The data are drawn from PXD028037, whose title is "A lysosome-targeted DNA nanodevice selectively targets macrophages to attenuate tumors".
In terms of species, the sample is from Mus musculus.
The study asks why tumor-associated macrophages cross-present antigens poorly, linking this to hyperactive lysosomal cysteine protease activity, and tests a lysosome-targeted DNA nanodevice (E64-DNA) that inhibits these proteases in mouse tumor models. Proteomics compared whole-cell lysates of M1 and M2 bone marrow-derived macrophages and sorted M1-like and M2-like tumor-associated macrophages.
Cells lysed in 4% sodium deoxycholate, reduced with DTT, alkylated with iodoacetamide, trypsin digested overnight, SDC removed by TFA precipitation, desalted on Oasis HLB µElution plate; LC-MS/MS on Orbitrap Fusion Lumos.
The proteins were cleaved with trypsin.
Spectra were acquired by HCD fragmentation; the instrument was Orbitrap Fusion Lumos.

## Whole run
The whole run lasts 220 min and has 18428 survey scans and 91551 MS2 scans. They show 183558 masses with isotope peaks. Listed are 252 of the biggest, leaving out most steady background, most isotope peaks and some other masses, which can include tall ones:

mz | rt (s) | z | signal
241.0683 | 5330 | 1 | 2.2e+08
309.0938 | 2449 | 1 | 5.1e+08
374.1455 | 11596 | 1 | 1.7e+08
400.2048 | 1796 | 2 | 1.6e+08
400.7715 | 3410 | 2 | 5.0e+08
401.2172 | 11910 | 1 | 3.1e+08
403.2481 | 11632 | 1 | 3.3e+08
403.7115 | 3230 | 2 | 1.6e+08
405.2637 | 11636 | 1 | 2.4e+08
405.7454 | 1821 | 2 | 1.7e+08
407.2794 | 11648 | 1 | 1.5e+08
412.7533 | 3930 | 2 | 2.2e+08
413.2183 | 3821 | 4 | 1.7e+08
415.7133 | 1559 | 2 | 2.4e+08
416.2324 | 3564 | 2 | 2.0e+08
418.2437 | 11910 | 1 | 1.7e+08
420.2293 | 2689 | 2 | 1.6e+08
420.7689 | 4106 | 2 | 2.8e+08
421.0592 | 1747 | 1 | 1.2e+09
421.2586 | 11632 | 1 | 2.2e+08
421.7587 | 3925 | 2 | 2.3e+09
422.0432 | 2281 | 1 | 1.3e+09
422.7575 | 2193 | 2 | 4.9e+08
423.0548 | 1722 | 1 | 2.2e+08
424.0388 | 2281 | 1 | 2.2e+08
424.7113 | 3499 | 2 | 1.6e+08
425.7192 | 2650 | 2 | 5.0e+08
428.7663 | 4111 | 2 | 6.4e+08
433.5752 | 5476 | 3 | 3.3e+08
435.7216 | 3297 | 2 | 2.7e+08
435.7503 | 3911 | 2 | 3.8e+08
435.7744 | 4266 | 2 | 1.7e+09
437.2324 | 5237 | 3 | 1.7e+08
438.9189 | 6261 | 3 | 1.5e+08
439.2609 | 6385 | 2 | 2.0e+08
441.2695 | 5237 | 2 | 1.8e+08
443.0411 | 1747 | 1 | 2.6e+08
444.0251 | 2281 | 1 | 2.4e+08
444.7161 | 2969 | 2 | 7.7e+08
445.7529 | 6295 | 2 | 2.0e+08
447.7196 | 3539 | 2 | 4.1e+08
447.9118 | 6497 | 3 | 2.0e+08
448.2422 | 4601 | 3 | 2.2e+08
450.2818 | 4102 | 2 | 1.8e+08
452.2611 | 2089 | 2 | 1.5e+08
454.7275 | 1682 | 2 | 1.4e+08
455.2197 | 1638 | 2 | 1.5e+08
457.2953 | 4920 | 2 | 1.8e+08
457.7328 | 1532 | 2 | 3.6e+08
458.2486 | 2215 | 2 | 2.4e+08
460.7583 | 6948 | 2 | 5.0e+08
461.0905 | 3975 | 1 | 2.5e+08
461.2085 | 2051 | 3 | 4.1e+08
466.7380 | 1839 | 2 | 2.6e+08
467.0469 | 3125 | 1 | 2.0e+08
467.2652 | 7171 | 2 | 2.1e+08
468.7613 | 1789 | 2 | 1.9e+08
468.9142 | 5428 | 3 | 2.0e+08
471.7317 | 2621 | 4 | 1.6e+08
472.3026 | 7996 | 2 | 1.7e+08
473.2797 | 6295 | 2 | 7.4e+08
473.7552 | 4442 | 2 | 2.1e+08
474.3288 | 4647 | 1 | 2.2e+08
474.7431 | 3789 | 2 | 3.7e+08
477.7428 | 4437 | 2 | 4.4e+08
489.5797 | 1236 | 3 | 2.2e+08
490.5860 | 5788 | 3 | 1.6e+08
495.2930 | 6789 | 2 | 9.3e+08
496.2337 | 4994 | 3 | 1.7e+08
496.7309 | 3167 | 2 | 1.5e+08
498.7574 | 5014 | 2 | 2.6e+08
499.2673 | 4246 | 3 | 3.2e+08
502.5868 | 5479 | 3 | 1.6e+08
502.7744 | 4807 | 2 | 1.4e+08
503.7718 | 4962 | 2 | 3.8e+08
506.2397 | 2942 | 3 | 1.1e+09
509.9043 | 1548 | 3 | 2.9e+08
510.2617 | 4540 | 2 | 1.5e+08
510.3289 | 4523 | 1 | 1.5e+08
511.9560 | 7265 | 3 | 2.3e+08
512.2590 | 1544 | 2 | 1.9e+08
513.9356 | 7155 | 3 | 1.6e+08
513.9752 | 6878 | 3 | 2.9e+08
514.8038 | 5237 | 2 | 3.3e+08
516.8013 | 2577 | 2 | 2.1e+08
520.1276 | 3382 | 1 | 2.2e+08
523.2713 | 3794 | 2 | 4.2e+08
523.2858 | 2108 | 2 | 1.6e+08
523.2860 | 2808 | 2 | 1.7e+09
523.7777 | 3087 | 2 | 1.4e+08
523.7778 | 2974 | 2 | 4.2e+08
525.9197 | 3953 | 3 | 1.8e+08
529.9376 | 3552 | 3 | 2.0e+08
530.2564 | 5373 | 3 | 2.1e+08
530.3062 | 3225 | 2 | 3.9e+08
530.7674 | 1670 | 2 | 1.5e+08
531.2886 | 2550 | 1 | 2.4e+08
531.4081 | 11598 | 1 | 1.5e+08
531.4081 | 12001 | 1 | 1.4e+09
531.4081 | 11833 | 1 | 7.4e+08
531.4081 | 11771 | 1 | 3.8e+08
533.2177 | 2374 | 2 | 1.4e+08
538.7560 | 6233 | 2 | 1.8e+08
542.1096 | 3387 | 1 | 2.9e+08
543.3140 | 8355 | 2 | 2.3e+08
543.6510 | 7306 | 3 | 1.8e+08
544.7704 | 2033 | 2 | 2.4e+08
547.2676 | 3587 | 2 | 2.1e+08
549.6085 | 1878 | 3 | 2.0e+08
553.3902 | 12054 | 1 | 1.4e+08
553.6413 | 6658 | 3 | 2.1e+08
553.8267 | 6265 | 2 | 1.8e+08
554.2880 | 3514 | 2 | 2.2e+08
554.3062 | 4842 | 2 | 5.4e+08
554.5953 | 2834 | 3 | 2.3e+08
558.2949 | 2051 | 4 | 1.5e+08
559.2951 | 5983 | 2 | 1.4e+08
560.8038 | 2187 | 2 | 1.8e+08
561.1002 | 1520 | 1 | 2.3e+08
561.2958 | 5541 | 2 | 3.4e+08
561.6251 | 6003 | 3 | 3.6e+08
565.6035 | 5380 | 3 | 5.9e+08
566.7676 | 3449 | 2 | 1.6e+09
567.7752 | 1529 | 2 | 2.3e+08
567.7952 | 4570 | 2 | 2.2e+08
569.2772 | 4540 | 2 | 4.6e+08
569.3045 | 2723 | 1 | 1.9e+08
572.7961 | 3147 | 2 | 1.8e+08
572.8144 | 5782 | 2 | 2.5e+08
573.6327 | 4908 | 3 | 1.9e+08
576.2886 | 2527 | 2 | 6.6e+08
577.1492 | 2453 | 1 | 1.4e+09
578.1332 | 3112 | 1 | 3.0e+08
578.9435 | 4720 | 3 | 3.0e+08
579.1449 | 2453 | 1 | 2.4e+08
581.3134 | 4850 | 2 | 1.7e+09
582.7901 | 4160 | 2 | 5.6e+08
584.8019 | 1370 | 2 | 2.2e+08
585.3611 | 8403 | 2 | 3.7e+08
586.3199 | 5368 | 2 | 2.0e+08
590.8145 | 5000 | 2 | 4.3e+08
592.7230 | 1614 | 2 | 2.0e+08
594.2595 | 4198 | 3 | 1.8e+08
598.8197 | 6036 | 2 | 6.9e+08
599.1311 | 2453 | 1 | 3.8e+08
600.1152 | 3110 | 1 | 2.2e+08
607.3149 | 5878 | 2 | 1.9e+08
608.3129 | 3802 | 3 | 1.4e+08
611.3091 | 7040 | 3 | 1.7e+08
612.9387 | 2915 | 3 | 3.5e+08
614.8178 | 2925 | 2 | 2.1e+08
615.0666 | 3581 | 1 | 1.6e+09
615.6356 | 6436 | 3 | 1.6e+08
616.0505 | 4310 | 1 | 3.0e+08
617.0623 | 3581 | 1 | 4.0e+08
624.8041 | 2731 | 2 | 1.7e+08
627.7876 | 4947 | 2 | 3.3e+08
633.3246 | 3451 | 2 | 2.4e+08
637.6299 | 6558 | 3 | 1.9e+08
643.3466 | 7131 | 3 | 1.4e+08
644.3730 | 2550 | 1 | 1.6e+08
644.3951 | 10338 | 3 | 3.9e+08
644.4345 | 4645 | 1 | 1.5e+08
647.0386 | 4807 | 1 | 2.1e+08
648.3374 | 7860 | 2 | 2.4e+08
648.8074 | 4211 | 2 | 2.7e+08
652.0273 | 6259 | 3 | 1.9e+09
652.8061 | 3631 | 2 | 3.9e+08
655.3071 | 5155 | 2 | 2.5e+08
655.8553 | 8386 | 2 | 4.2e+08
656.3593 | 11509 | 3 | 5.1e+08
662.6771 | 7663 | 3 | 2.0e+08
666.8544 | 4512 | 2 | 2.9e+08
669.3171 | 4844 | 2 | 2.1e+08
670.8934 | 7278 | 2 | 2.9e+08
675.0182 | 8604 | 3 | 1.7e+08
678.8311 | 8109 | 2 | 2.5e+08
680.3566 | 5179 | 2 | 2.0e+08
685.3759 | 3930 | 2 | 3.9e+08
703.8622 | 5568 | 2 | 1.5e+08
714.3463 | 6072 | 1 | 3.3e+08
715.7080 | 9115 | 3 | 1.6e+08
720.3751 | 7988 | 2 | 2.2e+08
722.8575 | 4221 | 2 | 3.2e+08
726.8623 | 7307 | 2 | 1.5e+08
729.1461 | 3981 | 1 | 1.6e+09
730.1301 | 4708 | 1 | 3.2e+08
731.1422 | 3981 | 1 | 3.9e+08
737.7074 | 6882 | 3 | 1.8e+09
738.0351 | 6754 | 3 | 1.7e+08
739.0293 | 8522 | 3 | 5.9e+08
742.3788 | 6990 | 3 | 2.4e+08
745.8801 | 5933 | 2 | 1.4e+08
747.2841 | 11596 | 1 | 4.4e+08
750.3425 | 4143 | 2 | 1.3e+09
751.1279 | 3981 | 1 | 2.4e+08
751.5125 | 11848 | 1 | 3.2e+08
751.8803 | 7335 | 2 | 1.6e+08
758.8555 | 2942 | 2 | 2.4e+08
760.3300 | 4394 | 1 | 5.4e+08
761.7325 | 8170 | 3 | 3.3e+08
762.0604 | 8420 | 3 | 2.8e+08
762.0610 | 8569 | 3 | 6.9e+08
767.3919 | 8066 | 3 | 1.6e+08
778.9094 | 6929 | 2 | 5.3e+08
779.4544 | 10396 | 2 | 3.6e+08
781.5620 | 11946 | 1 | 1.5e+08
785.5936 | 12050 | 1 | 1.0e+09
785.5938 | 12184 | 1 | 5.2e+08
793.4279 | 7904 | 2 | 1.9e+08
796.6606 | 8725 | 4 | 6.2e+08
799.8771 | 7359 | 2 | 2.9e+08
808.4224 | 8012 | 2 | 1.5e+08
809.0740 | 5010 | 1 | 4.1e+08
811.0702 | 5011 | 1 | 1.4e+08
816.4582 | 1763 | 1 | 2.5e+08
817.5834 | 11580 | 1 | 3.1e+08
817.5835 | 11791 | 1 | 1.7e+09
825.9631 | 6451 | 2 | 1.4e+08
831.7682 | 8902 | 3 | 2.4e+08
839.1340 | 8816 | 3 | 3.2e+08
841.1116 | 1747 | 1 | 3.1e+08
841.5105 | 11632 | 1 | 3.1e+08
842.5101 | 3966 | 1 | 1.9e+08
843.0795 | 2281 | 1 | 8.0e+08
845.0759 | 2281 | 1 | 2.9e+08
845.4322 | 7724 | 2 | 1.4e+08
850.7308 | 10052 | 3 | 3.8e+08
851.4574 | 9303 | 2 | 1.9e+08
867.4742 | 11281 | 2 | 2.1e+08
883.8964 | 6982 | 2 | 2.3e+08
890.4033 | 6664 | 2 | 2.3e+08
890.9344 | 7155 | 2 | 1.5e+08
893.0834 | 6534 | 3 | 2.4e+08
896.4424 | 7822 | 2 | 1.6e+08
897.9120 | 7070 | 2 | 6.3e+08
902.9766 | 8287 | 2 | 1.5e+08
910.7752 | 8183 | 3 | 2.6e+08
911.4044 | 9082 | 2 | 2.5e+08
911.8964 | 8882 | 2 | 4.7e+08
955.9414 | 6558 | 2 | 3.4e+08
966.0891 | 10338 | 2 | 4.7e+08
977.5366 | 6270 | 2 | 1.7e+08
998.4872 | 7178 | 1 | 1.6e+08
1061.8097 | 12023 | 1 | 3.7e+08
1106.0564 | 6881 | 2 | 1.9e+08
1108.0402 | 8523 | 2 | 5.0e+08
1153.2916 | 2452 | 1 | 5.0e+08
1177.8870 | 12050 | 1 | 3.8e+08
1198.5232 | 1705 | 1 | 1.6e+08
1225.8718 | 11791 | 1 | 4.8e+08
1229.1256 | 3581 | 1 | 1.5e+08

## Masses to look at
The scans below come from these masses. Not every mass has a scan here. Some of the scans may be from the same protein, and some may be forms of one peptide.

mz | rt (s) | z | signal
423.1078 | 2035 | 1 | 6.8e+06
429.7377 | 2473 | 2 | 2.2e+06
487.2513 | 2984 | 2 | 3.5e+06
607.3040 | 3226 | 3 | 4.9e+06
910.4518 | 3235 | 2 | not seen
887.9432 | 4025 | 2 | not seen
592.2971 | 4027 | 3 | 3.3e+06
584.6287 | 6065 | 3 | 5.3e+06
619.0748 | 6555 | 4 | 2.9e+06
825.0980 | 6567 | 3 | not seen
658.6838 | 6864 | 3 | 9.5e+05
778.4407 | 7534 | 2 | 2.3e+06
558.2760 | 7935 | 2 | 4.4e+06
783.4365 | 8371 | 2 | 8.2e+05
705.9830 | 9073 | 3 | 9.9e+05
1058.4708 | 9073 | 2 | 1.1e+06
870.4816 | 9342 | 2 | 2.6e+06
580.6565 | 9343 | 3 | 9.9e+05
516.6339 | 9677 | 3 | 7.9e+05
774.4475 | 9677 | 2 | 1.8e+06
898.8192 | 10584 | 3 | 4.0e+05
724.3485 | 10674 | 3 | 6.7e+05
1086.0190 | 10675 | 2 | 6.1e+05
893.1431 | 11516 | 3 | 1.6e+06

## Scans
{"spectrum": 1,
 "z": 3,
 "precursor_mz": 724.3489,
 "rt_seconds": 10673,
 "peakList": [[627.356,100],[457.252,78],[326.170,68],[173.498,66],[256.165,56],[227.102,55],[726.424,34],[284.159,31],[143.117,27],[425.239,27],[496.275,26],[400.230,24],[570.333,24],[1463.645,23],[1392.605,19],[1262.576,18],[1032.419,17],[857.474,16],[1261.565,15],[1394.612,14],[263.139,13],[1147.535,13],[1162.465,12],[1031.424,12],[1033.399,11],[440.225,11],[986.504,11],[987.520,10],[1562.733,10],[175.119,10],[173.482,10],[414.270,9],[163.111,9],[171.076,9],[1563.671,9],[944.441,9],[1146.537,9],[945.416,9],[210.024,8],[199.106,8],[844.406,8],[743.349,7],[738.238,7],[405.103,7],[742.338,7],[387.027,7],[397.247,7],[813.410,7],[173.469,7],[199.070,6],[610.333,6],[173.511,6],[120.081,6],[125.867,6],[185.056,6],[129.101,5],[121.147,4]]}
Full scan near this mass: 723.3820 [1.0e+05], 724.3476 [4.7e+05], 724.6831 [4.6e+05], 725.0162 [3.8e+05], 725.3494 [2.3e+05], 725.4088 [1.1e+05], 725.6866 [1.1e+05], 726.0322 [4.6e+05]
Proposed peptide: [Acetyl]-AGIPEVVAMDC[Carbamidomethyl]EMVGLGPQR (confidence 99%)
Source protein: Interferon-stimulated gene 20 kDa protein (Isg20, Q9JL16)
Explained peaks:
* 171.08 = b2
* 175.12 = y1
* 199.11 = int PE-CO
* 227.10 = int PE
* 256.17 = a3
* 284.16 = b3
* 326.17 = int PEV
* 400.23 = y3
* 425.24 = int PEVV
* 440.23 = y4-NH3
* 457.25 = y4
* 496.28 = int PEVVA
* 570.33 = y5
* 610.33 = y6-NH3
* 627.36 = y6
* 726.42 = y7
* 944.44 = y17^2
* 986.50 = y9
* 1146.54 = y10
* 1261.57 = y11
* 1262.58 = y11 isotope
* 1392.61 = y12
* 1463.65 = y13

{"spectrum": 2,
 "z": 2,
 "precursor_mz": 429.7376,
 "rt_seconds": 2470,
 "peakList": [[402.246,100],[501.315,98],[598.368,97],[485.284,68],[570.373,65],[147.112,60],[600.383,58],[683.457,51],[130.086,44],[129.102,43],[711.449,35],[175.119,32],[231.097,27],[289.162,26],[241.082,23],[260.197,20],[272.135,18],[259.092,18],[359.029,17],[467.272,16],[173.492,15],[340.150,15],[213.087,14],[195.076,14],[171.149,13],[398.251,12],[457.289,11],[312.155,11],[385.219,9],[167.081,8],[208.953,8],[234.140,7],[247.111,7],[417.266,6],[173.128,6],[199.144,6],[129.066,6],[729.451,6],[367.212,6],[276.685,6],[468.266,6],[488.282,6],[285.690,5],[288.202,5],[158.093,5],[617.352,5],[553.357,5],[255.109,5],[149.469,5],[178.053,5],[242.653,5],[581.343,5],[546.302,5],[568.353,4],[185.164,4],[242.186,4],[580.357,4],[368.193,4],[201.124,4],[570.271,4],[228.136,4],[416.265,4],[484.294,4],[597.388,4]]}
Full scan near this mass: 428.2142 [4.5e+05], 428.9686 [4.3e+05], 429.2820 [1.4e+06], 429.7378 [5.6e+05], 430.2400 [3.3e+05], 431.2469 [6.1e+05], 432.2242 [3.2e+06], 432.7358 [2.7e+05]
Proposed peptide: EEVVLNR (confidence 99%)
Source protein: Protein-tyrosine kinase 2-beta (Ptk2b, Q9QVP9)
Explained peaks:
* 158.09 = y1-NH3
* 175.12 = y1
* 231.10 = a2
* 241.08 = b2-H2O
* 259.09 = b2
* 272.14 = y2-NH3
* 289.16 = y2
* 340.15 = b3-H2O
* 385.22 = y3-NH3
* 402.25 = y3
* 501.32 = y4
* 600.38 = y5

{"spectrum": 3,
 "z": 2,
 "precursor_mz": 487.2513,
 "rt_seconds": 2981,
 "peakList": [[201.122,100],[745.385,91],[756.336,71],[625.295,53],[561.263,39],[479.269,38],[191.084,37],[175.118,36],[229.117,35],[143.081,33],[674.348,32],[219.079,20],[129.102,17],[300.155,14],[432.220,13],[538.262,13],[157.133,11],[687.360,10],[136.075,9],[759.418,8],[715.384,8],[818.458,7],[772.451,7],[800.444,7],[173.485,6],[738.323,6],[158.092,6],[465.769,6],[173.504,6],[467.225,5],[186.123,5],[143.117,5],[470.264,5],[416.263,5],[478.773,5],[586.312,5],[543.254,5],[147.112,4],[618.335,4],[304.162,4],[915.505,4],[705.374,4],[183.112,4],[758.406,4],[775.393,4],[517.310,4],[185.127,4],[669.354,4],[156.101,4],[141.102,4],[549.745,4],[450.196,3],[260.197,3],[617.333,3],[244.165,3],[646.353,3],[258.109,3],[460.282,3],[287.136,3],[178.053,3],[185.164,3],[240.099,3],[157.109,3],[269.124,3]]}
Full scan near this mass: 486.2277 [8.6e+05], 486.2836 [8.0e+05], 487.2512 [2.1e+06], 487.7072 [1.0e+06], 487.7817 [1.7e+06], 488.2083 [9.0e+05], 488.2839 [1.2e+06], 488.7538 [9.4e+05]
Proposed peptide: DIAIEQER (confidence 99%)
Source protein: Protein-tyrosine kinase 2-beta (Ptk2b, Q9QVP9)
Explained peaks:
* 157.11 = y1-H2O
* 157.13 = int IA-CO
* 158.09 = y1-NH3
* 175.12 = y1
* 185.13 = int IA
* 201.12 = a2
* 229.12 = b2
* 240.10 = int EQ-H2O
* 258.11 = int EQ
* 287.14 = y2-NH3
* 300.16 = b3
* 304.16 = y2
* 432.22 = y3
* 543.25 = y4-H2O
* 561.26 = y4
* 674.35 = y5
* 745.39 = y6
Likely co-fragmented peptide: SMMSAYER/2 at m/z 487.71, with b2 219.08, y3 467.23, y4 538.26, y5 625.30, y6 756.34

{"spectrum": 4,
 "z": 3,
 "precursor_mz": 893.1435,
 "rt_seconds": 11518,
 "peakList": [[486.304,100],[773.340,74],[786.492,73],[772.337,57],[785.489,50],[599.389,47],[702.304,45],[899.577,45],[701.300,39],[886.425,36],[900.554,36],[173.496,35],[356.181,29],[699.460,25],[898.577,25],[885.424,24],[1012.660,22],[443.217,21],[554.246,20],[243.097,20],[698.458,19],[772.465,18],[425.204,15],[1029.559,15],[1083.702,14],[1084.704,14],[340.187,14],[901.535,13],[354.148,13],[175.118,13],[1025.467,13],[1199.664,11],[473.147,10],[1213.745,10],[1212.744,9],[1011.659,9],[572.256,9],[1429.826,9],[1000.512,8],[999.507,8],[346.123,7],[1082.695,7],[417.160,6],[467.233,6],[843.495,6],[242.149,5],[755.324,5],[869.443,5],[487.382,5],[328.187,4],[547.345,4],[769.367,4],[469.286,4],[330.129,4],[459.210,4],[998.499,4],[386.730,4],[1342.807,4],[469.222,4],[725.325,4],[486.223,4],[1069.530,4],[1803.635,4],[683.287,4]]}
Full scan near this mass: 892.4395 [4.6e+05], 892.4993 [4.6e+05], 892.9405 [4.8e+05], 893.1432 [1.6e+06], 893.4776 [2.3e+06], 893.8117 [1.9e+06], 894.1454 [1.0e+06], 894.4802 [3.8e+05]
Proposed peptide: C[Pyro-carbamidomethyl]LPLEETQAVLQLGIEGAPQSLSIK (confidence 40%)
Source protein: Protein-tyrosine kinase 2-beta (Ptk2b, Q9QVP9), if the peptide is right
Explained peaks:
* 354.15 = b3
* 386.73 = y7^2
* 467.23 = b4
* 547.35 = y5
* 725.33 = b6
* 772.47 = y7
* 843.50 = y8
* 1025.47 = b9
* 1029.56 = y10
* 1199.66 = y12

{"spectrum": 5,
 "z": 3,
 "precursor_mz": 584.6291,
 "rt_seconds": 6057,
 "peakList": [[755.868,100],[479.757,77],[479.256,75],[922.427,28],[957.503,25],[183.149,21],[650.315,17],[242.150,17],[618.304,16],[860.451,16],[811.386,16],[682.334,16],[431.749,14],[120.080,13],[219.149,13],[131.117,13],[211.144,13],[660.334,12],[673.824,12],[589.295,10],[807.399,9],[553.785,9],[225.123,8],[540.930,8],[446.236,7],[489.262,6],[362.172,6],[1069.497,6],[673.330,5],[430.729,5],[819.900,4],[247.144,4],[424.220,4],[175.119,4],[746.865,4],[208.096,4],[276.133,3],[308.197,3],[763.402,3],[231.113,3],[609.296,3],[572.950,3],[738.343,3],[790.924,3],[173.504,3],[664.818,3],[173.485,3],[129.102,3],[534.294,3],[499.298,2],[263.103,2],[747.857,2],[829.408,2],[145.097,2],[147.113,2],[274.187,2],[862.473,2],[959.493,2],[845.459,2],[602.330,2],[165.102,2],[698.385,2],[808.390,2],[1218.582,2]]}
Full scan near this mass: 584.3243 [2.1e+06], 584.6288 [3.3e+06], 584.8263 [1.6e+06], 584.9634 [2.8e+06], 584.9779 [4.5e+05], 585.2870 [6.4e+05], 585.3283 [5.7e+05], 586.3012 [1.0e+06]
Proposed peptide: LQFQEEDFIRPSSR (confidence 99%)
Source protein: a variant or close relative of Protein-tyrosine kinase 2-beta (Ptk2b, Q9QVP9)
Explained peaks:
* 120.08 = immonium F
* 175.12 = y1
* 225.12 = b2-NH3
* 242.15 = b2
* 431.75 = y7^2
* 446.24 = y4
* 489.26 = y8^2
* 553.79 = y9^2
* 609.30 = y10-H2O^2
* 618.30 = y10^2
* 673.33 = y11-H2O^2
* 673.82 = y11-NH3^2
* 682.33 = y11^2
* 746.87 = y12-H2O^2
* 755.87 = y12^2
* 811.39 = y13-NH3^2
* 819.90 = y13^2
* 845.46 = y7-NH3
* 1218.58 = y10-NH3

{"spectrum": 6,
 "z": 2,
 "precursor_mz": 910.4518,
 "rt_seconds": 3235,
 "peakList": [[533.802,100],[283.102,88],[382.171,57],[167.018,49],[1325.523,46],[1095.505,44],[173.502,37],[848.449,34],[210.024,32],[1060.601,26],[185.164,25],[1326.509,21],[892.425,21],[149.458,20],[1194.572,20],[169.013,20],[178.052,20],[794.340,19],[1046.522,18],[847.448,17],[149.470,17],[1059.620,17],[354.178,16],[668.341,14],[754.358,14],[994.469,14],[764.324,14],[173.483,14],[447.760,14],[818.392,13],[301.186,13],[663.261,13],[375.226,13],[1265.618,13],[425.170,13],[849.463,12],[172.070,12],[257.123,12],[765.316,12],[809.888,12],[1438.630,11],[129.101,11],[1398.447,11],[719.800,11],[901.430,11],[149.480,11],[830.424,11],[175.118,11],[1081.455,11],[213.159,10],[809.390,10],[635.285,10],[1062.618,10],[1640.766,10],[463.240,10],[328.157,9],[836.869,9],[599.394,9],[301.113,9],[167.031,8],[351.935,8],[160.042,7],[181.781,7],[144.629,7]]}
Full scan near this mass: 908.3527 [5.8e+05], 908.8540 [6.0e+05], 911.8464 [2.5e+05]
Proposed peptide: LAQQNAVTSLSEDC[Carbamidomethyl]KR (confidence 99%)
Source protein: Protein-tyrosine kinase 2-beta (Ptk2b, Q9QVP9)
Explained peaks:
* 175.12 = y1
* 463.24 = y3
* 754.36 = y13^2
* 794.34 = y6
* 809.39 = y14-H2O^2
* 809.89 = y14-H2O^2 isotope
* 818.39 = y14^2
* 901.43 = prec-H2O^2
* 994.47 = y8
* 1095.51 = y9
* 1194.57 = y10
* 1265.62 = y11

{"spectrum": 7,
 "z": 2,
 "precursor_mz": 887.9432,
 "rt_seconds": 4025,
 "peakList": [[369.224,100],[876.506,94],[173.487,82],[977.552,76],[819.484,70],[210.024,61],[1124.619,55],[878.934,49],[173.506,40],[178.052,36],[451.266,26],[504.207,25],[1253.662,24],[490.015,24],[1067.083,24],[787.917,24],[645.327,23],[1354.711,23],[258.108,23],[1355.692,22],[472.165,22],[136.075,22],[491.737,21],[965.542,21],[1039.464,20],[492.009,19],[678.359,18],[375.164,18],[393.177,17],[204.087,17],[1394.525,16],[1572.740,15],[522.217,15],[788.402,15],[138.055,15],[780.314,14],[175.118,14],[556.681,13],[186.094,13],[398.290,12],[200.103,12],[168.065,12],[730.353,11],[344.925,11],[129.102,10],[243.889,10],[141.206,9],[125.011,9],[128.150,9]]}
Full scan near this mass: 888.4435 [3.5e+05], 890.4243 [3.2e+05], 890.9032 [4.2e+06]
Proposed peptide: EAGYTEFTGPPQKPPR (confidence 99%)
Source protein: Protein-tyrosine kinase 2-beta (Ptk2b, Q9QVP9)
Explained peaks:
* 136.08 = immonium Y
* 175.12 = y1
* 258.11 = b3
* 369.22 = y3
* 393.18 = int AGYT
* 451.27 = int PPQK
* 504.21 = b5-H2O
* 522.22 = b5
* 780.31 = b7-H2O
* 819.48 = y7
* 876.51 = y8
* 878.93 = prec-H2O^2
* 977.55 = y9
* 1124.62 = y10
* 1253.66 = y11
* 1354.71 = y12

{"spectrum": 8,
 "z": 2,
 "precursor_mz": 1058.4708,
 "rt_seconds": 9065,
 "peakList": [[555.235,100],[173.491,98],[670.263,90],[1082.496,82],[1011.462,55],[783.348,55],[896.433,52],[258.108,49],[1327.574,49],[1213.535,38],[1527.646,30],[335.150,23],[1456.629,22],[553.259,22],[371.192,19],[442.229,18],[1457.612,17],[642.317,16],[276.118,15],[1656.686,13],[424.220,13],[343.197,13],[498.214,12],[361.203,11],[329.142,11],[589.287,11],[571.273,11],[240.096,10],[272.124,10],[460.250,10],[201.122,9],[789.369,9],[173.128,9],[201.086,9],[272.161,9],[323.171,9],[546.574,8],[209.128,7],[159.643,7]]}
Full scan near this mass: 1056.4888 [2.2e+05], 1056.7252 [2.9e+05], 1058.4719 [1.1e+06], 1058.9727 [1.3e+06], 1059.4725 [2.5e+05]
Proposed peptide: TSSLAEAENMADLIDGYC[Carbamidomethyl]R (confidence 99%)
Source protein: Protein-tyrosine kinase 2-beta (Ptk2b, Q9QVP9)
Explained peaks:
* 173.13 = int SL-CO
* 201.09 = int AE
* 201.12 = int SL
* 258.11 = b3-H2O
* 272.12 = int AEA
* 272.16 = int SLA
* 276.12 = b3
* 335.15 = y2
* 371.19 = b4-H2O
* 442.23 = b5-H2O
* 498.21 = y3
* 555.24 = y4
* 571.27 = b6-H2O
* 589.29 = b6
* 642.32 = b7-H2O
* 670.26 = y5
* 783.35 = y6
* 789.37 = b8
* 896.43 = y7
* 1011.46 = y8
* 1082.50 = y9
* 1213.54 = y10
* 1327.57 = y11
* 1456.63 = y12
* 1527.65 = y13
* 1656.69 = y14

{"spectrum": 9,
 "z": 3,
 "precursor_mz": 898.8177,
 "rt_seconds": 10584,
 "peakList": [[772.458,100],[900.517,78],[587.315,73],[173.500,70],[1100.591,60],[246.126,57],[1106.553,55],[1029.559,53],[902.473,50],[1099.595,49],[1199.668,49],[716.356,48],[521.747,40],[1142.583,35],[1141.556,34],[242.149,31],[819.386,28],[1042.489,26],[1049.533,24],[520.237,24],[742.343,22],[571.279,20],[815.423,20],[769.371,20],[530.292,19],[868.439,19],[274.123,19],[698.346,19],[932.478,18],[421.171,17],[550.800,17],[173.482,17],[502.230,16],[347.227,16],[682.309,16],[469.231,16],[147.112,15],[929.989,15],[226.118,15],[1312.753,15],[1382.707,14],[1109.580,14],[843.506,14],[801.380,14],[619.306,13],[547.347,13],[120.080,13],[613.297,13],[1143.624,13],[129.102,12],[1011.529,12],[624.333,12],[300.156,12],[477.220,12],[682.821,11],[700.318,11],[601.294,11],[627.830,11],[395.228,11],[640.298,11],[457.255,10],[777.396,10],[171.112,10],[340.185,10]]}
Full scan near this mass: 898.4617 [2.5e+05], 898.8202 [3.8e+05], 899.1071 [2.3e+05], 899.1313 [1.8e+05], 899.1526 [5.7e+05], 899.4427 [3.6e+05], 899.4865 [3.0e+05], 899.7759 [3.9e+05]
Proposed peptide: C[Carbamidomethyl]LPLEETQAVLQLGIEGAPQSLSIK (confidence 99%)
Source protein: Protein-tyrosine kinase 2-beta (Ptk2b, Q9QVP9)
Explained peaks:
* 129.10 = y1-H2O
* 147.11 = y1
* 226.12 = int GAP
* 246.13 = a2
* 274.12 = b2
* 300.16 = int GIE
* 340.19 = int PLE
* 347.23 = y3
* 469.23 = int PLEE
* 547.35 = y5
* 613.30 = b5
* 742.34 = b6
* 772.46 = y7
* 843.51 = y8
* 900.52 = y9
* 1029.56 = y10
* 1042.49 = b9
* 1141.56 = b10
* 1199.67 = y12
* 1312.75 = y13
* 1382.71 = b12
Likely co-fragmented peptide: SADFVVEAIGDDVGTLGFSVEGPSQAK/3 at m/z 899.11, with b4 421.17, b5 520.24, y5 530.29, y6 587.32, b6 619.31, y7 716.36, y8 815.42, b8 819.39, b9 932.48, y10 1049.53, y11 1106.55

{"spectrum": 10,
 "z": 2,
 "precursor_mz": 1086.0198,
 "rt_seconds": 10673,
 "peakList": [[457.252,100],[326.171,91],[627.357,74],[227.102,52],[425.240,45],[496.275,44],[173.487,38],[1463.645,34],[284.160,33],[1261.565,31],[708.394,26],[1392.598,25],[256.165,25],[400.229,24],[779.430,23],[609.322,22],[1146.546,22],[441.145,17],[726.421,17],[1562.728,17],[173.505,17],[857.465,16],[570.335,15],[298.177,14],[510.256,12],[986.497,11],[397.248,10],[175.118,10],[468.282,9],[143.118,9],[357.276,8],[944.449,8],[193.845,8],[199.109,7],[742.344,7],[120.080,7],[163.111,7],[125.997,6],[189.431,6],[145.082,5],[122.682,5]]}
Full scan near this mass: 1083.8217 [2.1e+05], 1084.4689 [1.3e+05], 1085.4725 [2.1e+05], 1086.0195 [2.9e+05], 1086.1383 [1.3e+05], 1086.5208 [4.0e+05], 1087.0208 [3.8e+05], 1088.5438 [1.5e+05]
Same neutral mass as scan 1, in a different charge state and at about the same time. The peaks in common include scan 1's y6, y7, y9, y10, y11, y12, y13 and y17^2.
Proposed peptide: [Acetyl]-AGIPEVVAMDC[Carbamidomethyl]EMVGLGPQR (confidence 99%)
Source protein: Interferon-stimulated gene 20 kDa protein (Isg20, Q9JL16)
Explained peaks:
* 175.12 = y1
* 199.11 = int PE-CO
* 227.10 = int PE
* 256.17 = a3
* 284.16 = b3
* 326.17 = int PEV
* 400.23 = y3
* 425.24 = int PEVV
* 457.25 = y4
* 496.28 = int PEVVA
* 510.26 = b5
* 570.34 = y5
* 609.32 = b6
* 627.36 = y6
* 708.39 = b7
* 726.42 = y7
* 779.43 = b8
* 857.47 = y8
* 944.45 = y17^2
* 986.50 = y9
* 1146.55 = y10
* 1261.57 = y11
* 1392.60 = y12
* 1463.65 = y13
* 1562.73 = y14

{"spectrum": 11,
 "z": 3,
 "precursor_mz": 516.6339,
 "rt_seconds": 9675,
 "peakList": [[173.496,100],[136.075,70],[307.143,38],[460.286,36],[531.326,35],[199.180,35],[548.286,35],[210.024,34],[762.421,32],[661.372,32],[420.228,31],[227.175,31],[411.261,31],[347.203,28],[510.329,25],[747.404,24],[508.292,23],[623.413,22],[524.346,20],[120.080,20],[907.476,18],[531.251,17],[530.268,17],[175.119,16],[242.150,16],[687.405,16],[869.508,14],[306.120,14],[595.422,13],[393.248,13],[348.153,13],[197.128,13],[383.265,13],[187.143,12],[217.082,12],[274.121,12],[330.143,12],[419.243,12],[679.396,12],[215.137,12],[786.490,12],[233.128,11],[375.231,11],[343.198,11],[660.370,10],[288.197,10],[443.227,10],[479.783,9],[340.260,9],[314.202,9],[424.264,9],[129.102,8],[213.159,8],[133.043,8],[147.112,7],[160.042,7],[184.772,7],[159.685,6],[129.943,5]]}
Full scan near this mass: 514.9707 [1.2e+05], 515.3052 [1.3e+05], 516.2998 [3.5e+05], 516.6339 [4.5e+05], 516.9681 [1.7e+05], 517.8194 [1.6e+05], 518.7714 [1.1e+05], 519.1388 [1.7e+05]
Proposed peptide: VPTLVLYTLQIC[Carbamidomethyl]K (confidence 99%)
Source protein: Protein-tyrosine kinase 2-beta (Ptk2b, Q9QVP9)
Explained peaks:
* 129.10 = y1-H2O
* 133.04 = immonium C(cam)
* 136.08 = immonium Y
* 147.11 = y1
* 197.13 = b2
* 307.14 = y2
* 343.20 = int TLQ
* 383.27 = a4
* 393.25 = b4-H2O
* 411.26 = b4
* 420.23 = y3
* 510.33 = b5
* 524.35 = int PTLVL
* 531.25 = y4-NH3
* 548.29 = y4
* 595.42 = a6
* 623.41 = b6
* 661.37 = y5
* 762.42 = y6
* 786.49 = b7
* 869.51 = b8-H2O
* 907.48 = y7-H2O
Likely co-fragmented peptide: LILPYSLSEAITAR/3 at m/z 516.30, with y1 175.12, b2 227.18, b3 340.26, y3 347.20, y4 460.29, y5 531.33, y6 660.37, b6 687.41, y7 747.40

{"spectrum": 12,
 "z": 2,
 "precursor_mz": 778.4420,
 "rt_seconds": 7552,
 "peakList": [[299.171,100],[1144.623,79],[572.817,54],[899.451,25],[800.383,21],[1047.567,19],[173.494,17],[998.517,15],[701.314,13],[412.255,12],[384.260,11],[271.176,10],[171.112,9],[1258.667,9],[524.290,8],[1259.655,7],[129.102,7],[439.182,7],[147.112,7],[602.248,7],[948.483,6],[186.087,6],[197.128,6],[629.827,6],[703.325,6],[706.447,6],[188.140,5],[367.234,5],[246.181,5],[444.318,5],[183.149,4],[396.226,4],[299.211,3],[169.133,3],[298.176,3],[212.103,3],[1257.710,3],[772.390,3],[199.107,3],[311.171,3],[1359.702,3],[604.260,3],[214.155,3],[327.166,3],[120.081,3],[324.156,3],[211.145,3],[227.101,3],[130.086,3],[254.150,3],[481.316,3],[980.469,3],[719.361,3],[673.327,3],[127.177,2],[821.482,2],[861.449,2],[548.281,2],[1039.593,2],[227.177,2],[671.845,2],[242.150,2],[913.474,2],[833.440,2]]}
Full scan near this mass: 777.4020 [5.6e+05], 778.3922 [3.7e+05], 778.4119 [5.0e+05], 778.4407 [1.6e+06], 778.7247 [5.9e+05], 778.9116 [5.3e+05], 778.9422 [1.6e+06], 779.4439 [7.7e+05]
Proposed peptide: LGQLPPEDYVVVVK (confidence 99%)
Source protein: Protein-tyrosine kinase 2-beta (Ptk2b, Q9QVP9)
Explained peaks:
* 129.10 = y1-H2O
* 130.09 = y1-NH3
* 147.11 = y1
* 171.11 = b2
* 183.15 = int LP-CO
* 186.09 = int GQ
* 199.11 = int PE-CO
* 211.15 = int LP
* 214.16 = int QL-CO
* 227.10 = int PE
* 242.15 = int QL
* 246.18 = y2
* 271.18 = a3
* 299.17 = b3
* 324.16 = int PPE
* 384.26 = a4
* 396.23 = int GQLP
* 412.26 = b4
* 439.18 = int PPED
* 444.32 = y4
* 524.29 = y9^2
* 572.82 = y10^2
* 602.25 = int PPEDY
* 604.26 = int PEDYV
* 701.31 = int PPEDYV
* 703.33 = int PEDYVV
* 706.45 = y6
* 821.48 = y7
* 1047.57 = y9
* 1144.62 = y10
* 1257.71 = y11

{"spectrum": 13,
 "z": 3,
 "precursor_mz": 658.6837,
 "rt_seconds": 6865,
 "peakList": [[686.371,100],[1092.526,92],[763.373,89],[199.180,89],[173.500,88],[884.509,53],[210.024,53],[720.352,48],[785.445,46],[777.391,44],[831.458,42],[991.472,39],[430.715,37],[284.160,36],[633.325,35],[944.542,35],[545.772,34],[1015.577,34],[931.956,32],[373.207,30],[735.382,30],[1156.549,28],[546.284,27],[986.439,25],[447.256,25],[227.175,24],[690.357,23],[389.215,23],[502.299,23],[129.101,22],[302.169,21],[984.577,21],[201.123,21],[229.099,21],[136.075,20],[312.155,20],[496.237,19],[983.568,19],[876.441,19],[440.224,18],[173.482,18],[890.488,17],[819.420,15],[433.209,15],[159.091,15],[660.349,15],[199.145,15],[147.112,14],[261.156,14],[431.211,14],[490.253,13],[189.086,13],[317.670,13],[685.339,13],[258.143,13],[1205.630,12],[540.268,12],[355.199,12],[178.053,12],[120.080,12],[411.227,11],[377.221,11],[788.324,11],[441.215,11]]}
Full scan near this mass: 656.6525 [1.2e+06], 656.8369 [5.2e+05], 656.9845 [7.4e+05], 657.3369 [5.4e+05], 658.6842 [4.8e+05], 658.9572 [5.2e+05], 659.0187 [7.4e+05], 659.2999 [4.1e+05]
Proposed peptide: RPEGPPEPMVVVPVDVEK (confidence 99%)
Source protein: Protein-tyrosine kinase 2-beta (Ptk2b, Q9QVP9)
Explained peaks:
* 129.10 = y1-H2O
* 147.11 = y1
* 258.14 = y2-H2O
* 312.16 = int PVD
* 317.67 = b6^2
* 411.23 = int VPVD
* 430.72 = b8^2
* 440.22 = b4
* 490.25 = y4
* 496.24 = b9^2
* 540.27 = int PVDVE
* 545.77 = b10^2
* 686.37 = y6
* 735.38 = a7
* 763.37 = b7
* 785.45 = y7
* 884.51 = y8
* 983.57 = y9
* 984.58 = y9 isotope
* 991.47 = b9
Likely co-fragmented peptide: TSIAIDTIINQK/2 at m/z 658.88, with b2 189.09, b3 302.17, b4 373.21, y3 389.22, y4 502.30, y7 831.46, y8 944.54, y9 1015.58

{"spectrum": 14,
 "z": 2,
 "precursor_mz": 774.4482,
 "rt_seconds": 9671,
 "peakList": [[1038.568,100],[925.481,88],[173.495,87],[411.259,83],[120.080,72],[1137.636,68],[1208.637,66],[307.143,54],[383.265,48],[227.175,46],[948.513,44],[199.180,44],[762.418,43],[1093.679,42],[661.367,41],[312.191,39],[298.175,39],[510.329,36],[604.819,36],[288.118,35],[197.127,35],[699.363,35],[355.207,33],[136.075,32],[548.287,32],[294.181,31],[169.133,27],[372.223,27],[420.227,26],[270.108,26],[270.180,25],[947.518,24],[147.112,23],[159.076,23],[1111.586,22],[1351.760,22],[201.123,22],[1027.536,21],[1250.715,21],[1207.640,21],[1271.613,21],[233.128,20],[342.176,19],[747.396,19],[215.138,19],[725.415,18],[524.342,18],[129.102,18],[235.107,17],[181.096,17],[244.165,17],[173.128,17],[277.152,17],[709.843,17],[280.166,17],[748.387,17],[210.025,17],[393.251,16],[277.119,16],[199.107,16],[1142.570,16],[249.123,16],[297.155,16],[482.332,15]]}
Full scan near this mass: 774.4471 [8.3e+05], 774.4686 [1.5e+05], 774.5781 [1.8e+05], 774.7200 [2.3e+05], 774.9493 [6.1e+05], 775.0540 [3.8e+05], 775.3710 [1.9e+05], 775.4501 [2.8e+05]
Same neutral mass as scan 11, at another charge and at about the same time. Recurring here: scan 11's b4, b5, y1, y2, y3, y4, y5 and y6.
Proposed peptide: VPTLVLYTLQIC[Carbamidomethyl]K (confidence 99%)
Source protein: Protein-tyrosine kinase 2-beta (Ptk2b, Q9QVP9)
Explained peaks:
* 129.10 = y1-H2O
* 136.08 = immonium Y
* 147.11 = y1
* 169.13 = a2
* 181.10 = int PT-H2O
* 197.13 = b2
* 199.11 = int PT
* 215.14 = int TL
* 270.18 = a3
* 277.15 = int LY
* 280.17 = b3-H2O
* 294.18 = int PTL-H2O
* 298.18 = b3
* 307.14 = y2
* 312.19 = int PTL
* 383.27 = a4
* 393.25 = b4-H2O
* 411.26 = b4
* 420.23 = y3
* 482.33 = a5
* 510.33 = b5
* 524.34 = int PTLVL
* 548.29 = y4
* 661.37 = y5
* 762.42 = y6
* 925.48 = y7
* 1038.57 = y8
* 1137.64 = y9
* 1250.72 = y10
* 1351.76 = y11

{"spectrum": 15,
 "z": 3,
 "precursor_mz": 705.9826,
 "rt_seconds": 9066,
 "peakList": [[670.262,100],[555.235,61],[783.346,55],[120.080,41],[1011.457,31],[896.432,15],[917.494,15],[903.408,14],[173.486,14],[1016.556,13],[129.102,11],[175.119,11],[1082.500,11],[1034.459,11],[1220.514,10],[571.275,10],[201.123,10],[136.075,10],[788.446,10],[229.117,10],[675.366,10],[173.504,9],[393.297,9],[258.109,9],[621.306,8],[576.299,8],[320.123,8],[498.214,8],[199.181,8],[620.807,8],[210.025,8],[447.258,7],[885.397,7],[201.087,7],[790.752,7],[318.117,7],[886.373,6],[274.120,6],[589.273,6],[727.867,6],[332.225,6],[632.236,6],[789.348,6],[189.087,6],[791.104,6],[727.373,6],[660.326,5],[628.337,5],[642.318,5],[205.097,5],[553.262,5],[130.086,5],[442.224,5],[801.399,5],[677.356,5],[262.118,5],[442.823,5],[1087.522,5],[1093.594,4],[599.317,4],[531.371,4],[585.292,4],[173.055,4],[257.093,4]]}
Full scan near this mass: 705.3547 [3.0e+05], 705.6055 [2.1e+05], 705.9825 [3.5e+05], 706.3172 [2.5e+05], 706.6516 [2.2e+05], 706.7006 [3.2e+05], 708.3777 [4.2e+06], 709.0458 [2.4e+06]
The same neutral mass as scan 8, at another charge and at about the same time. The peaks in common include that scan's y3, y4, y5, y6, y7, y8 and y9.
Proposed peptide: TSSLAEAENMADLIDGYC[Carbamidomethyl]R (confidence 99%)
Source protein: Protein-tyrosine kinase 2-beta (Ptk2b, Q9QVP9)
Explained peaks:
* 136.08 = immonium Y
* 173.06 = int DG
* 175.12 = y1
* 189.09 = b2
* 201.09 = int AE
* 201.12 = int SL
* 229.12 = int DL
* 258.11 = b3-H2O
* 442.22 = b5-H2O
* 498.21 = y3
* 555.24 = y4
* 571.28 = b6-H2O
* 642.32 = b7-H2O
* 660.33 = b7
* 670.26 = y5
* 783.35 = y6
* 885.40 = b9-H2O
* 886.37 = b9-NH3
* 896.43 = y7
* 903.41 = b9
* 1011.46 = y8
* 1034.46 = b10
* 1082.50 = y9
* 1220.51 = b12

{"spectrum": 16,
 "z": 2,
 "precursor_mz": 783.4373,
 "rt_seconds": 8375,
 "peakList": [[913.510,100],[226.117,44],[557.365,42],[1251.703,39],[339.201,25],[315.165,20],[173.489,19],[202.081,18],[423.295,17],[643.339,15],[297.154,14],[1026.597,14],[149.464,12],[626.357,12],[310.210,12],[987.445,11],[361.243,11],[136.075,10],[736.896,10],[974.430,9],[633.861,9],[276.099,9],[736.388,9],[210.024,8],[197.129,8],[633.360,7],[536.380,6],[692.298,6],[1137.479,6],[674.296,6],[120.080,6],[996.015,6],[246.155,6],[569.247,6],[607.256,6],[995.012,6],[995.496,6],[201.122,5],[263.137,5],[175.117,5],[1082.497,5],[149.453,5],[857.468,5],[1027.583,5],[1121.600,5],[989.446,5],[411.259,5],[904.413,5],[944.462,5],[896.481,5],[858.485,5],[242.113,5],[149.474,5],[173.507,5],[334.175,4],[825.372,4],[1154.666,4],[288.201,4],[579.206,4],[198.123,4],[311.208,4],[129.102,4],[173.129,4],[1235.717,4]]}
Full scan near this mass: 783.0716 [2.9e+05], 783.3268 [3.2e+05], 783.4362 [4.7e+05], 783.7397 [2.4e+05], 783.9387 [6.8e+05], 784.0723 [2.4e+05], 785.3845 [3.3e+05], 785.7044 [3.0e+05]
Proposed peptide: NSLPQIPTLNLEAR (confidence 99%)
Source protein: Protein-tyrosine kinase 2-beta (Ptk2b, Q9QVP9)
Explained peaks:
* 175.12 = y1
* 202.08 = b2
* 246.16 = y2
* 297.15 = b3-H2O
* 315.17 = b3
* 339.20 = int LPQ
* 626.36 = y11^2
* 896.48 = y8-NH3
* 913.51 = y8
* 1026.60 = y9
* 1154.67 = y10
* 1251.70 = y11

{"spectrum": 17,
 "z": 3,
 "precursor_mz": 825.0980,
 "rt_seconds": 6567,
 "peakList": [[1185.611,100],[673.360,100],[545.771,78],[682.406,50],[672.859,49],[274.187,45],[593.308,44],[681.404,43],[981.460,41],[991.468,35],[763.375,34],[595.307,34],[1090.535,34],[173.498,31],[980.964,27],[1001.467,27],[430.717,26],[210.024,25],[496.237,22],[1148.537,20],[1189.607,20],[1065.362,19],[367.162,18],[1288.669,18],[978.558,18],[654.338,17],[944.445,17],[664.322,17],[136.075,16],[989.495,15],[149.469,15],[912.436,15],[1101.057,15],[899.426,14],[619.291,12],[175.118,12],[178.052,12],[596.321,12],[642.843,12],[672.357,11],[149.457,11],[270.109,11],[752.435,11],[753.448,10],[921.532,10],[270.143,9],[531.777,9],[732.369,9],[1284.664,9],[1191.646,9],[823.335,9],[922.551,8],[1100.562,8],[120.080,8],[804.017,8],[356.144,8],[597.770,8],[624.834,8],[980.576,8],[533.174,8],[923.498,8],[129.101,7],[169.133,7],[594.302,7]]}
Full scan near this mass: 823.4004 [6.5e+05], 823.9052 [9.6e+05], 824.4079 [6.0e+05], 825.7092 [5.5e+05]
Relative to scan 13, this peptide measures about 499.24 Da heavier. Recurring here: that scan's b7, b8^2, b9, b9^2 and b10^2. Moved by the same mass: scan 13's y4 to 989.50 (y8 here), y6 to 1185.61 (y10 here), y7 to 1284.66 (y11 here).
Proposed peptide: RPEGPPEPMVVVPVDVEKEDVR (confidence 90%)
Source protein: Protein-tyrosine kinase 2-beta (Ptk2b, Q9QVP9)
Explained peaks:
* 175.12 = y1
* 274.19 = y2
* 430.72 = b8^2
* 496.24 = b9^2
* 545.77 = b10^2
* 593.31 = y10^2
* 595.31 = b11^2
* 642.84 = y11^2
* 763.38 = b7
* 989.50 = y8
* 991.47 = b9
* 1090.54 = b10
* 1100.56 = b20^2
* 1101.06 = b20^2 isotope
* 1185.61 = y10
* 1189.61 = b11
* 1284.66 = y11
* 1288.67 = b12

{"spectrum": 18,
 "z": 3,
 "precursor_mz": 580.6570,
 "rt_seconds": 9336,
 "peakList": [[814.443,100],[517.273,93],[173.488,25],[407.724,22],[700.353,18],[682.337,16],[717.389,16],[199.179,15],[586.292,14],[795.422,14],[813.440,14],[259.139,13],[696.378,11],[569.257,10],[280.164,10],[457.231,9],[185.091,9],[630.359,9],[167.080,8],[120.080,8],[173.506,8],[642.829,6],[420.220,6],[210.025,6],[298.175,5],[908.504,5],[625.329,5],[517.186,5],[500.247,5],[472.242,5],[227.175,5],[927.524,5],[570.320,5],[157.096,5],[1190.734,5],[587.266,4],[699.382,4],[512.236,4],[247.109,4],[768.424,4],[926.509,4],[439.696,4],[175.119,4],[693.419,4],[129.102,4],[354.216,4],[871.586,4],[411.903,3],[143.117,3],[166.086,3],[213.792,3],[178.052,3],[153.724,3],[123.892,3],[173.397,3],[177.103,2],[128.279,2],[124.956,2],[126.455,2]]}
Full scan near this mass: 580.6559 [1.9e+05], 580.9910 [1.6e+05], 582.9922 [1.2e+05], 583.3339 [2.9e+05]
Proposed peptide: LIGSVDDLLPSLPASSR (confidence 99%)
Source protein: Protein-tyrosine kinase 2-beta (Ptk2b, Q9QVP9)
Explained peaks:
* 157.10 = int PS-CO
* 167.08 = int PS-H2O
* 175.12 = y1
* 185.09 = int PS
* 199.18 = a2
* 227.18 = b2
* 259.14 = y5^2
* 280.16 = int LPS-H2O
* 298.18 = int LPS
* 407.72 = y8^2
* 420.22 = y4
* 457.23 = int DDLL
* 500.25 = y5-NH3
* 517.27 = y5
* 630.36 = y6
* 682.34 = b7-H2O
* 699.38 = y7-H2O
* 700.35 = b7
* 717.39 = y7
* 795.42 = b8-H2O
* 813.44 = b8
* 814.44 = y8
* 908.50 = b9-H2O
* 926.51 = b9
* 927.52 = y9

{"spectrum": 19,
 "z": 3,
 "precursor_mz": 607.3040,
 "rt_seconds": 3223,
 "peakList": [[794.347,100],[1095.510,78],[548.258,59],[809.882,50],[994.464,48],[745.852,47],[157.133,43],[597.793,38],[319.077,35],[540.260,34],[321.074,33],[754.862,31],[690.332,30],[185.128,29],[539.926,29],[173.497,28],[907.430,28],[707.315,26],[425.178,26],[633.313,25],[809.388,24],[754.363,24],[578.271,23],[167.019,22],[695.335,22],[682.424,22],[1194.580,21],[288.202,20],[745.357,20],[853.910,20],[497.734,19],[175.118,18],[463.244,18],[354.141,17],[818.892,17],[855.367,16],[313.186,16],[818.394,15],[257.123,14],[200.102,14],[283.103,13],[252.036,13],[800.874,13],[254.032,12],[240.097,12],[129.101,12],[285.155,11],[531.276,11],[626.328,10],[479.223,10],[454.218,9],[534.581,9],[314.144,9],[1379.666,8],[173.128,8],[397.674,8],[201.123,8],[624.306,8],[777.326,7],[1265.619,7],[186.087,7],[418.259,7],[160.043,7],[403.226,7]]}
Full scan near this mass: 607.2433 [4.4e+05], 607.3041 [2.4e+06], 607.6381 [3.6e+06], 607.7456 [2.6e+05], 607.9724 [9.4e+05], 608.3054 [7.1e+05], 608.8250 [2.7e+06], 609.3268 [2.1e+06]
Same neutral mass as scan 6, in a different charge state and at about the same time. Recurring here: scan 6's y3, y6, y8, y9, y10, y11, y13^2 and y14^2.
Proposed peptide: LAQQNAVTSLSEDC[Carbamidomethyl]KR (confidence 99%)
Source protein: Protein-tyrosine kinase 2-beta (Ptk2b, Q9QVP9)
Explained peaks:
* 157.13 = a2
* 173.13 = int VT-CO
* 175.12 = y1
* 185.13 = b2
* 186.09 = int NA
* 200.10 = int AQ
* 201.12 = int VT
* 257.12 = int QQ
* 285.16 = int NAV
* 313.19 = b3
* 314.14 = int QNA
* 397.67 = y6^2
* 454.22 = y7^2
* 463.24 = y3
* 497.73 = y8^2
* 548.26 = y9^2
* 578.27 = y4
* 597.79 = y10^2
* 624.31 = y11-H2O^2
* 626.33 = b6
* 633.31 = y11^2
* 690.33 = y12^2
* 707.32 = y5
* 745.36 = y13-H2O^2
* 745.85 = y13-NH3^2
* 754.36 = y13^2
* 754.86 = y13^2 isotope
* 777.33 = y6-NH3
* 794.35 = y6
* 809.39 = y14-H2O^2
* 809.88 = y14-NH3^2
* 818.39 = y14^2
* 818.89 = y14^2 isotope
* 853.91 = y15^2
* 907.43 = y7
* 994.46 = y8
* 1095.51 = y9
* 1194.58 = y10
* 1265.62 = y11
* 1379.67 = y12

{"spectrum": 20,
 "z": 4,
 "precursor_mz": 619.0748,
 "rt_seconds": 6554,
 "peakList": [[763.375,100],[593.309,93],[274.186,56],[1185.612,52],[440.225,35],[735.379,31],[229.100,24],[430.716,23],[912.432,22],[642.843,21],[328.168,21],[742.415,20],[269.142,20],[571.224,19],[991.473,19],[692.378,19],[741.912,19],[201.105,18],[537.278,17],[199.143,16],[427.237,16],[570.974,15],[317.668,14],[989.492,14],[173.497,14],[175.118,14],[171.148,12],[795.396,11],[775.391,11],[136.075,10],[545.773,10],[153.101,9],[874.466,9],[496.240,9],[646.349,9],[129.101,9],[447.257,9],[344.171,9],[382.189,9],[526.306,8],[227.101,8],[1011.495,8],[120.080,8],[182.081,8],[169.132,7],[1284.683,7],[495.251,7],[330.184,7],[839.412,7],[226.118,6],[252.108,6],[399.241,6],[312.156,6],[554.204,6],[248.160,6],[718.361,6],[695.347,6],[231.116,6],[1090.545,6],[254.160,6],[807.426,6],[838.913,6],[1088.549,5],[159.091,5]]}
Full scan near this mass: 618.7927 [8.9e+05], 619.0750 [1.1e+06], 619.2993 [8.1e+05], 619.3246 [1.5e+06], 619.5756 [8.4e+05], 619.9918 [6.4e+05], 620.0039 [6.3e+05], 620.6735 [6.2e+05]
The same neutral mass as scan 17, in a different charge state and at about the same time. Shared peaks include scan 17's b10^2, y1, y2, y8, y10, y10^2, y11 and y11^2.
Proposed peptide: RPEGPPEPMVVVPVDVEKEDVR (confidence 99%)
Source protein: Protein-tyrosine kinase 2-beta (Ptk2b, Q9QVP9)
Explained peaks:
* 171.15 = int VV-CO
* 175.12 = y1
* 199.14 = int VV
* 201.11 = int PM-CO
* 227.10 = int PE
* 229.10 = int PM
* 231.12 = int MV
* 254.16 = b2
* 269.14 = b5^2
* 274.19 = y2
* 312.16 = int PVD
* 317.67 = b6^2
* 328.17 = int PMV
* 330.18 = int MVV
* 382.19 = b7^2
* 427.24 = int PMVV
* 430.72 = b8^2
* 440.23 = b4
* 495.25 = y8^2
* 496.24 = b9^2
* 526.31 = int PMVVV
* 537.28 = b5
* 545.77 = b10^2
* 570.97 = y15^3
* 593.31 = y10^2
* 642.84 = y11^2
* 646.35 = y5
* 692.38 = y12^2
* 735.38 = a7
* 741.91 = y13^2
* 742.42 = y13^2 isotope
* 763.38 = b7
* 775.39 = y6
* 807.43 = y14^2
* 874.47 = y7
* 989.49 = y8
* 991.47 = b9
* 1088.55 = y9
* 1090.55 = b10
* 1185.61 = y10
* 1284.68 = y11

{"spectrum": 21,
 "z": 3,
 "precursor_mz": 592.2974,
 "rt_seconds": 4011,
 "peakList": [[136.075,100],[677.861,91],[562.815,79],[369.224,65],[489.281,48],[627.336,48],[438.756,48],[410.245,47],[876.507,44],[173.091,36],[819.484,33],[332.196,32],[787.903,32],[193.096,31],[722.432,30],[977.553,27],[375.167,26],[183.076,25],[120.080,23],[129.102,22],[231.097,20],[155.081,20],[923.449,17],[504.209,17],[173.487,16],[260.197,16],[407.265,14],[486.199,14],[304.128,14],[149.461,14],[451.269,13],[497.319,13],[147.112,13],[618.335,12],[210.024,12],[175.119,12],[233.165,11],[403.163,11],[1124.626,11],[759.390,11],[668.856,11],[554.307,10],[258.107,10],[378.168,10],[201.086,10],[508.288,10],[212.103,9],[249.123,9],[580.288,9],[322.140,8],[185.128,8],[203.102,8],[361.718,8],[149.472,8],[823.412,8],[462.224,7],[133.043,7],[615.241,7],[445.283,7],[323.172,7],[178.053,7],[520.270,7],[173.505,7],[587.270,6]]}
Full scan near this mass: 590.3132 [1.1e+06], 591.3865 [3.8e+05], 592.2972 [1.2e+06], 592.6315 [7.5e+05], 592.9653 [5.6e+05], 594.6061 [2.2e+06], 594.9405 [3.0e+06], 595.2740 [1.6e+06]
Same neutral mass as scan 7, in a different charge state and at about the same time. Shared peaks include scan 7's b3, y1, y3, y7, y8, y9 and y10.
Proposed peptide: EAGYTEFTGPPQKPPR (confidence 99%)
Source protein: Protein-tyrosine kinase 2-beta (Ptk2b, Q9QVP9)
Explained peaks:
* 120.08 = immonium F
* 136.08 = immonium Y
* 155.08 = int GP
* 173.09 = a2
* 175.12 = y1
* 183.08 = b2-H2O
* 201.09 = b2
* 203.10 = int TE-CO
* 231.10 = int TE
* 249.12 = int FT
* 258.11 = b3
* 304.13 = int GYT-H2O
* 322.14 = int GYT
* 323.17 = int PPQ
* 361.72 = y6^2
* 369.22 = y3
* 378.17 = int TEF
* 403.16 = b4-H2O
* 410.25 = y7^2
* 438.76 = y8^2
* 451.27 = int PPQK
* 489.28 = y9^2
* 497.32 = y4
* 504.21 = b5-H2O
* 554.31 = y10-NH3^2
* 562.82 = y10^2
* 618.34 = y11-H2O^2
* 627.34 = y11^2
* 668.86 = y12-H2O^2
* 677.86 = y12^2
* 722.43 = y6
* 759.39 = y13^2
* 787.90 = y14^2
* 819.48 = y7
* 823.41 = y15^2
* 876.51 = y8
* 977.55 = y9
* 1124.63 = y10

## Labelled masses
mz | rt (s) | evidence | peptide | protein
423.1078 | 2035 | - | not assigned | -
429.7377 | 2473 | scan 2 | EEVVLNR | Ptk2b
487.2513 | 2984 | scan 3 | DIAIEQER | Ptk2b
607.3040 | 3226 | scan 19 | LAQQNAVTSLSEDC[Carbamidomethyl]KR | Ptk2b
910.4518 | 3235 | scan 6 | LAQQNAVTSLSEDC[Carbamidomethyl]KR | Ptk2b
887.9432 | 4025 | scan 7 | EAGYTEFTGPPQKPPR | Ptk2b
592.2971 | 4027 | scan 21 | EAGYTEFTGPPQKPPR | Ptk2b
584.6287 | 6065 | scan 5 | LQFQEEDFIRPSSR | a variant or close relative of Ptk2b
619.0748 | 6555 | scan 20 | RPEGPPEPMVVVPVDVEKEDVR | Ptk2b
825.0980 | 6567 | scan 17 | RPEGPPEPMVVVPVDVEKEDVR | Ptk2b
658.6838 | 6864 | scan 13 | RPEGPPEPMVVVPVDVEK | Ptk2b
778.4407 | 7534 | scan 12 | LGQLPPEDYVVVVK | Ptk2b
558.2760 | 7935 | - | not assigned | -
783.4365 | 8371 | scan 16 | NSLPQIPTLNLEAR | Ptk2b
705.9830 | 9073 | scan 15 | TSSLAEAENMADLIDGYC[Carbamidomethyl]R | Ptk2b
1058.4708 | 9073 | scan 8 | TSSLAEAENMADLIDGYC[Carbamidomethyl]R | Ptk2b
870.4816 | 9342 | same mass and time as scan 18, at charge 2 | LIGSVDDLLPSLPASSR | Ptk2b
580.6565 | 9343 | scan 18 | LIGSVDDLLPSLPASSR | Ptk2b
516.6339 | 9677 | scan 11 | VPTLVLYTLQIC[Carbamidomethyl]K | Ptk2b
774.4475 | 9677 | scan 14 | VPTLVLYTLQIC[Carbamidomethyl]K | Ptk2b
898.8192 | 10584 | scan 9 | C[Carbamidomethyl]LPLEETQAVLQLGIEGAPQSLSIK | Ptk2b
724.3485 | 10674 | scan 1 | [Acetyl]-AGIPEVVAMDC[Carbamidomethyl]EMVGLGPQR | Isg20
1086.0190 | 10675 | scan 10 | [Acetyl]-AGIPEVVAMDC[Carbamidomethyl]EMVGLGPQR | Isg20
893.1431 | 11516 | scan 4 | C[Pyro-carbamidomethyl]LPLEETQAVLQLGIEGAPQSLSIK (only a guess) | Ptk2b, if the peptide is right

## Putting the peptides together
- Scans 2, 3, 5, 6, 7, 8, 9, 11, 12, 13, 14, 15, 16, 17, 18, 19, 20 and 21: 13 peptides of Protein-tyrosine kinase 2-beta (Ptk2b, Q9QVP9) or of its close relatives. Scan 4 may belong here too.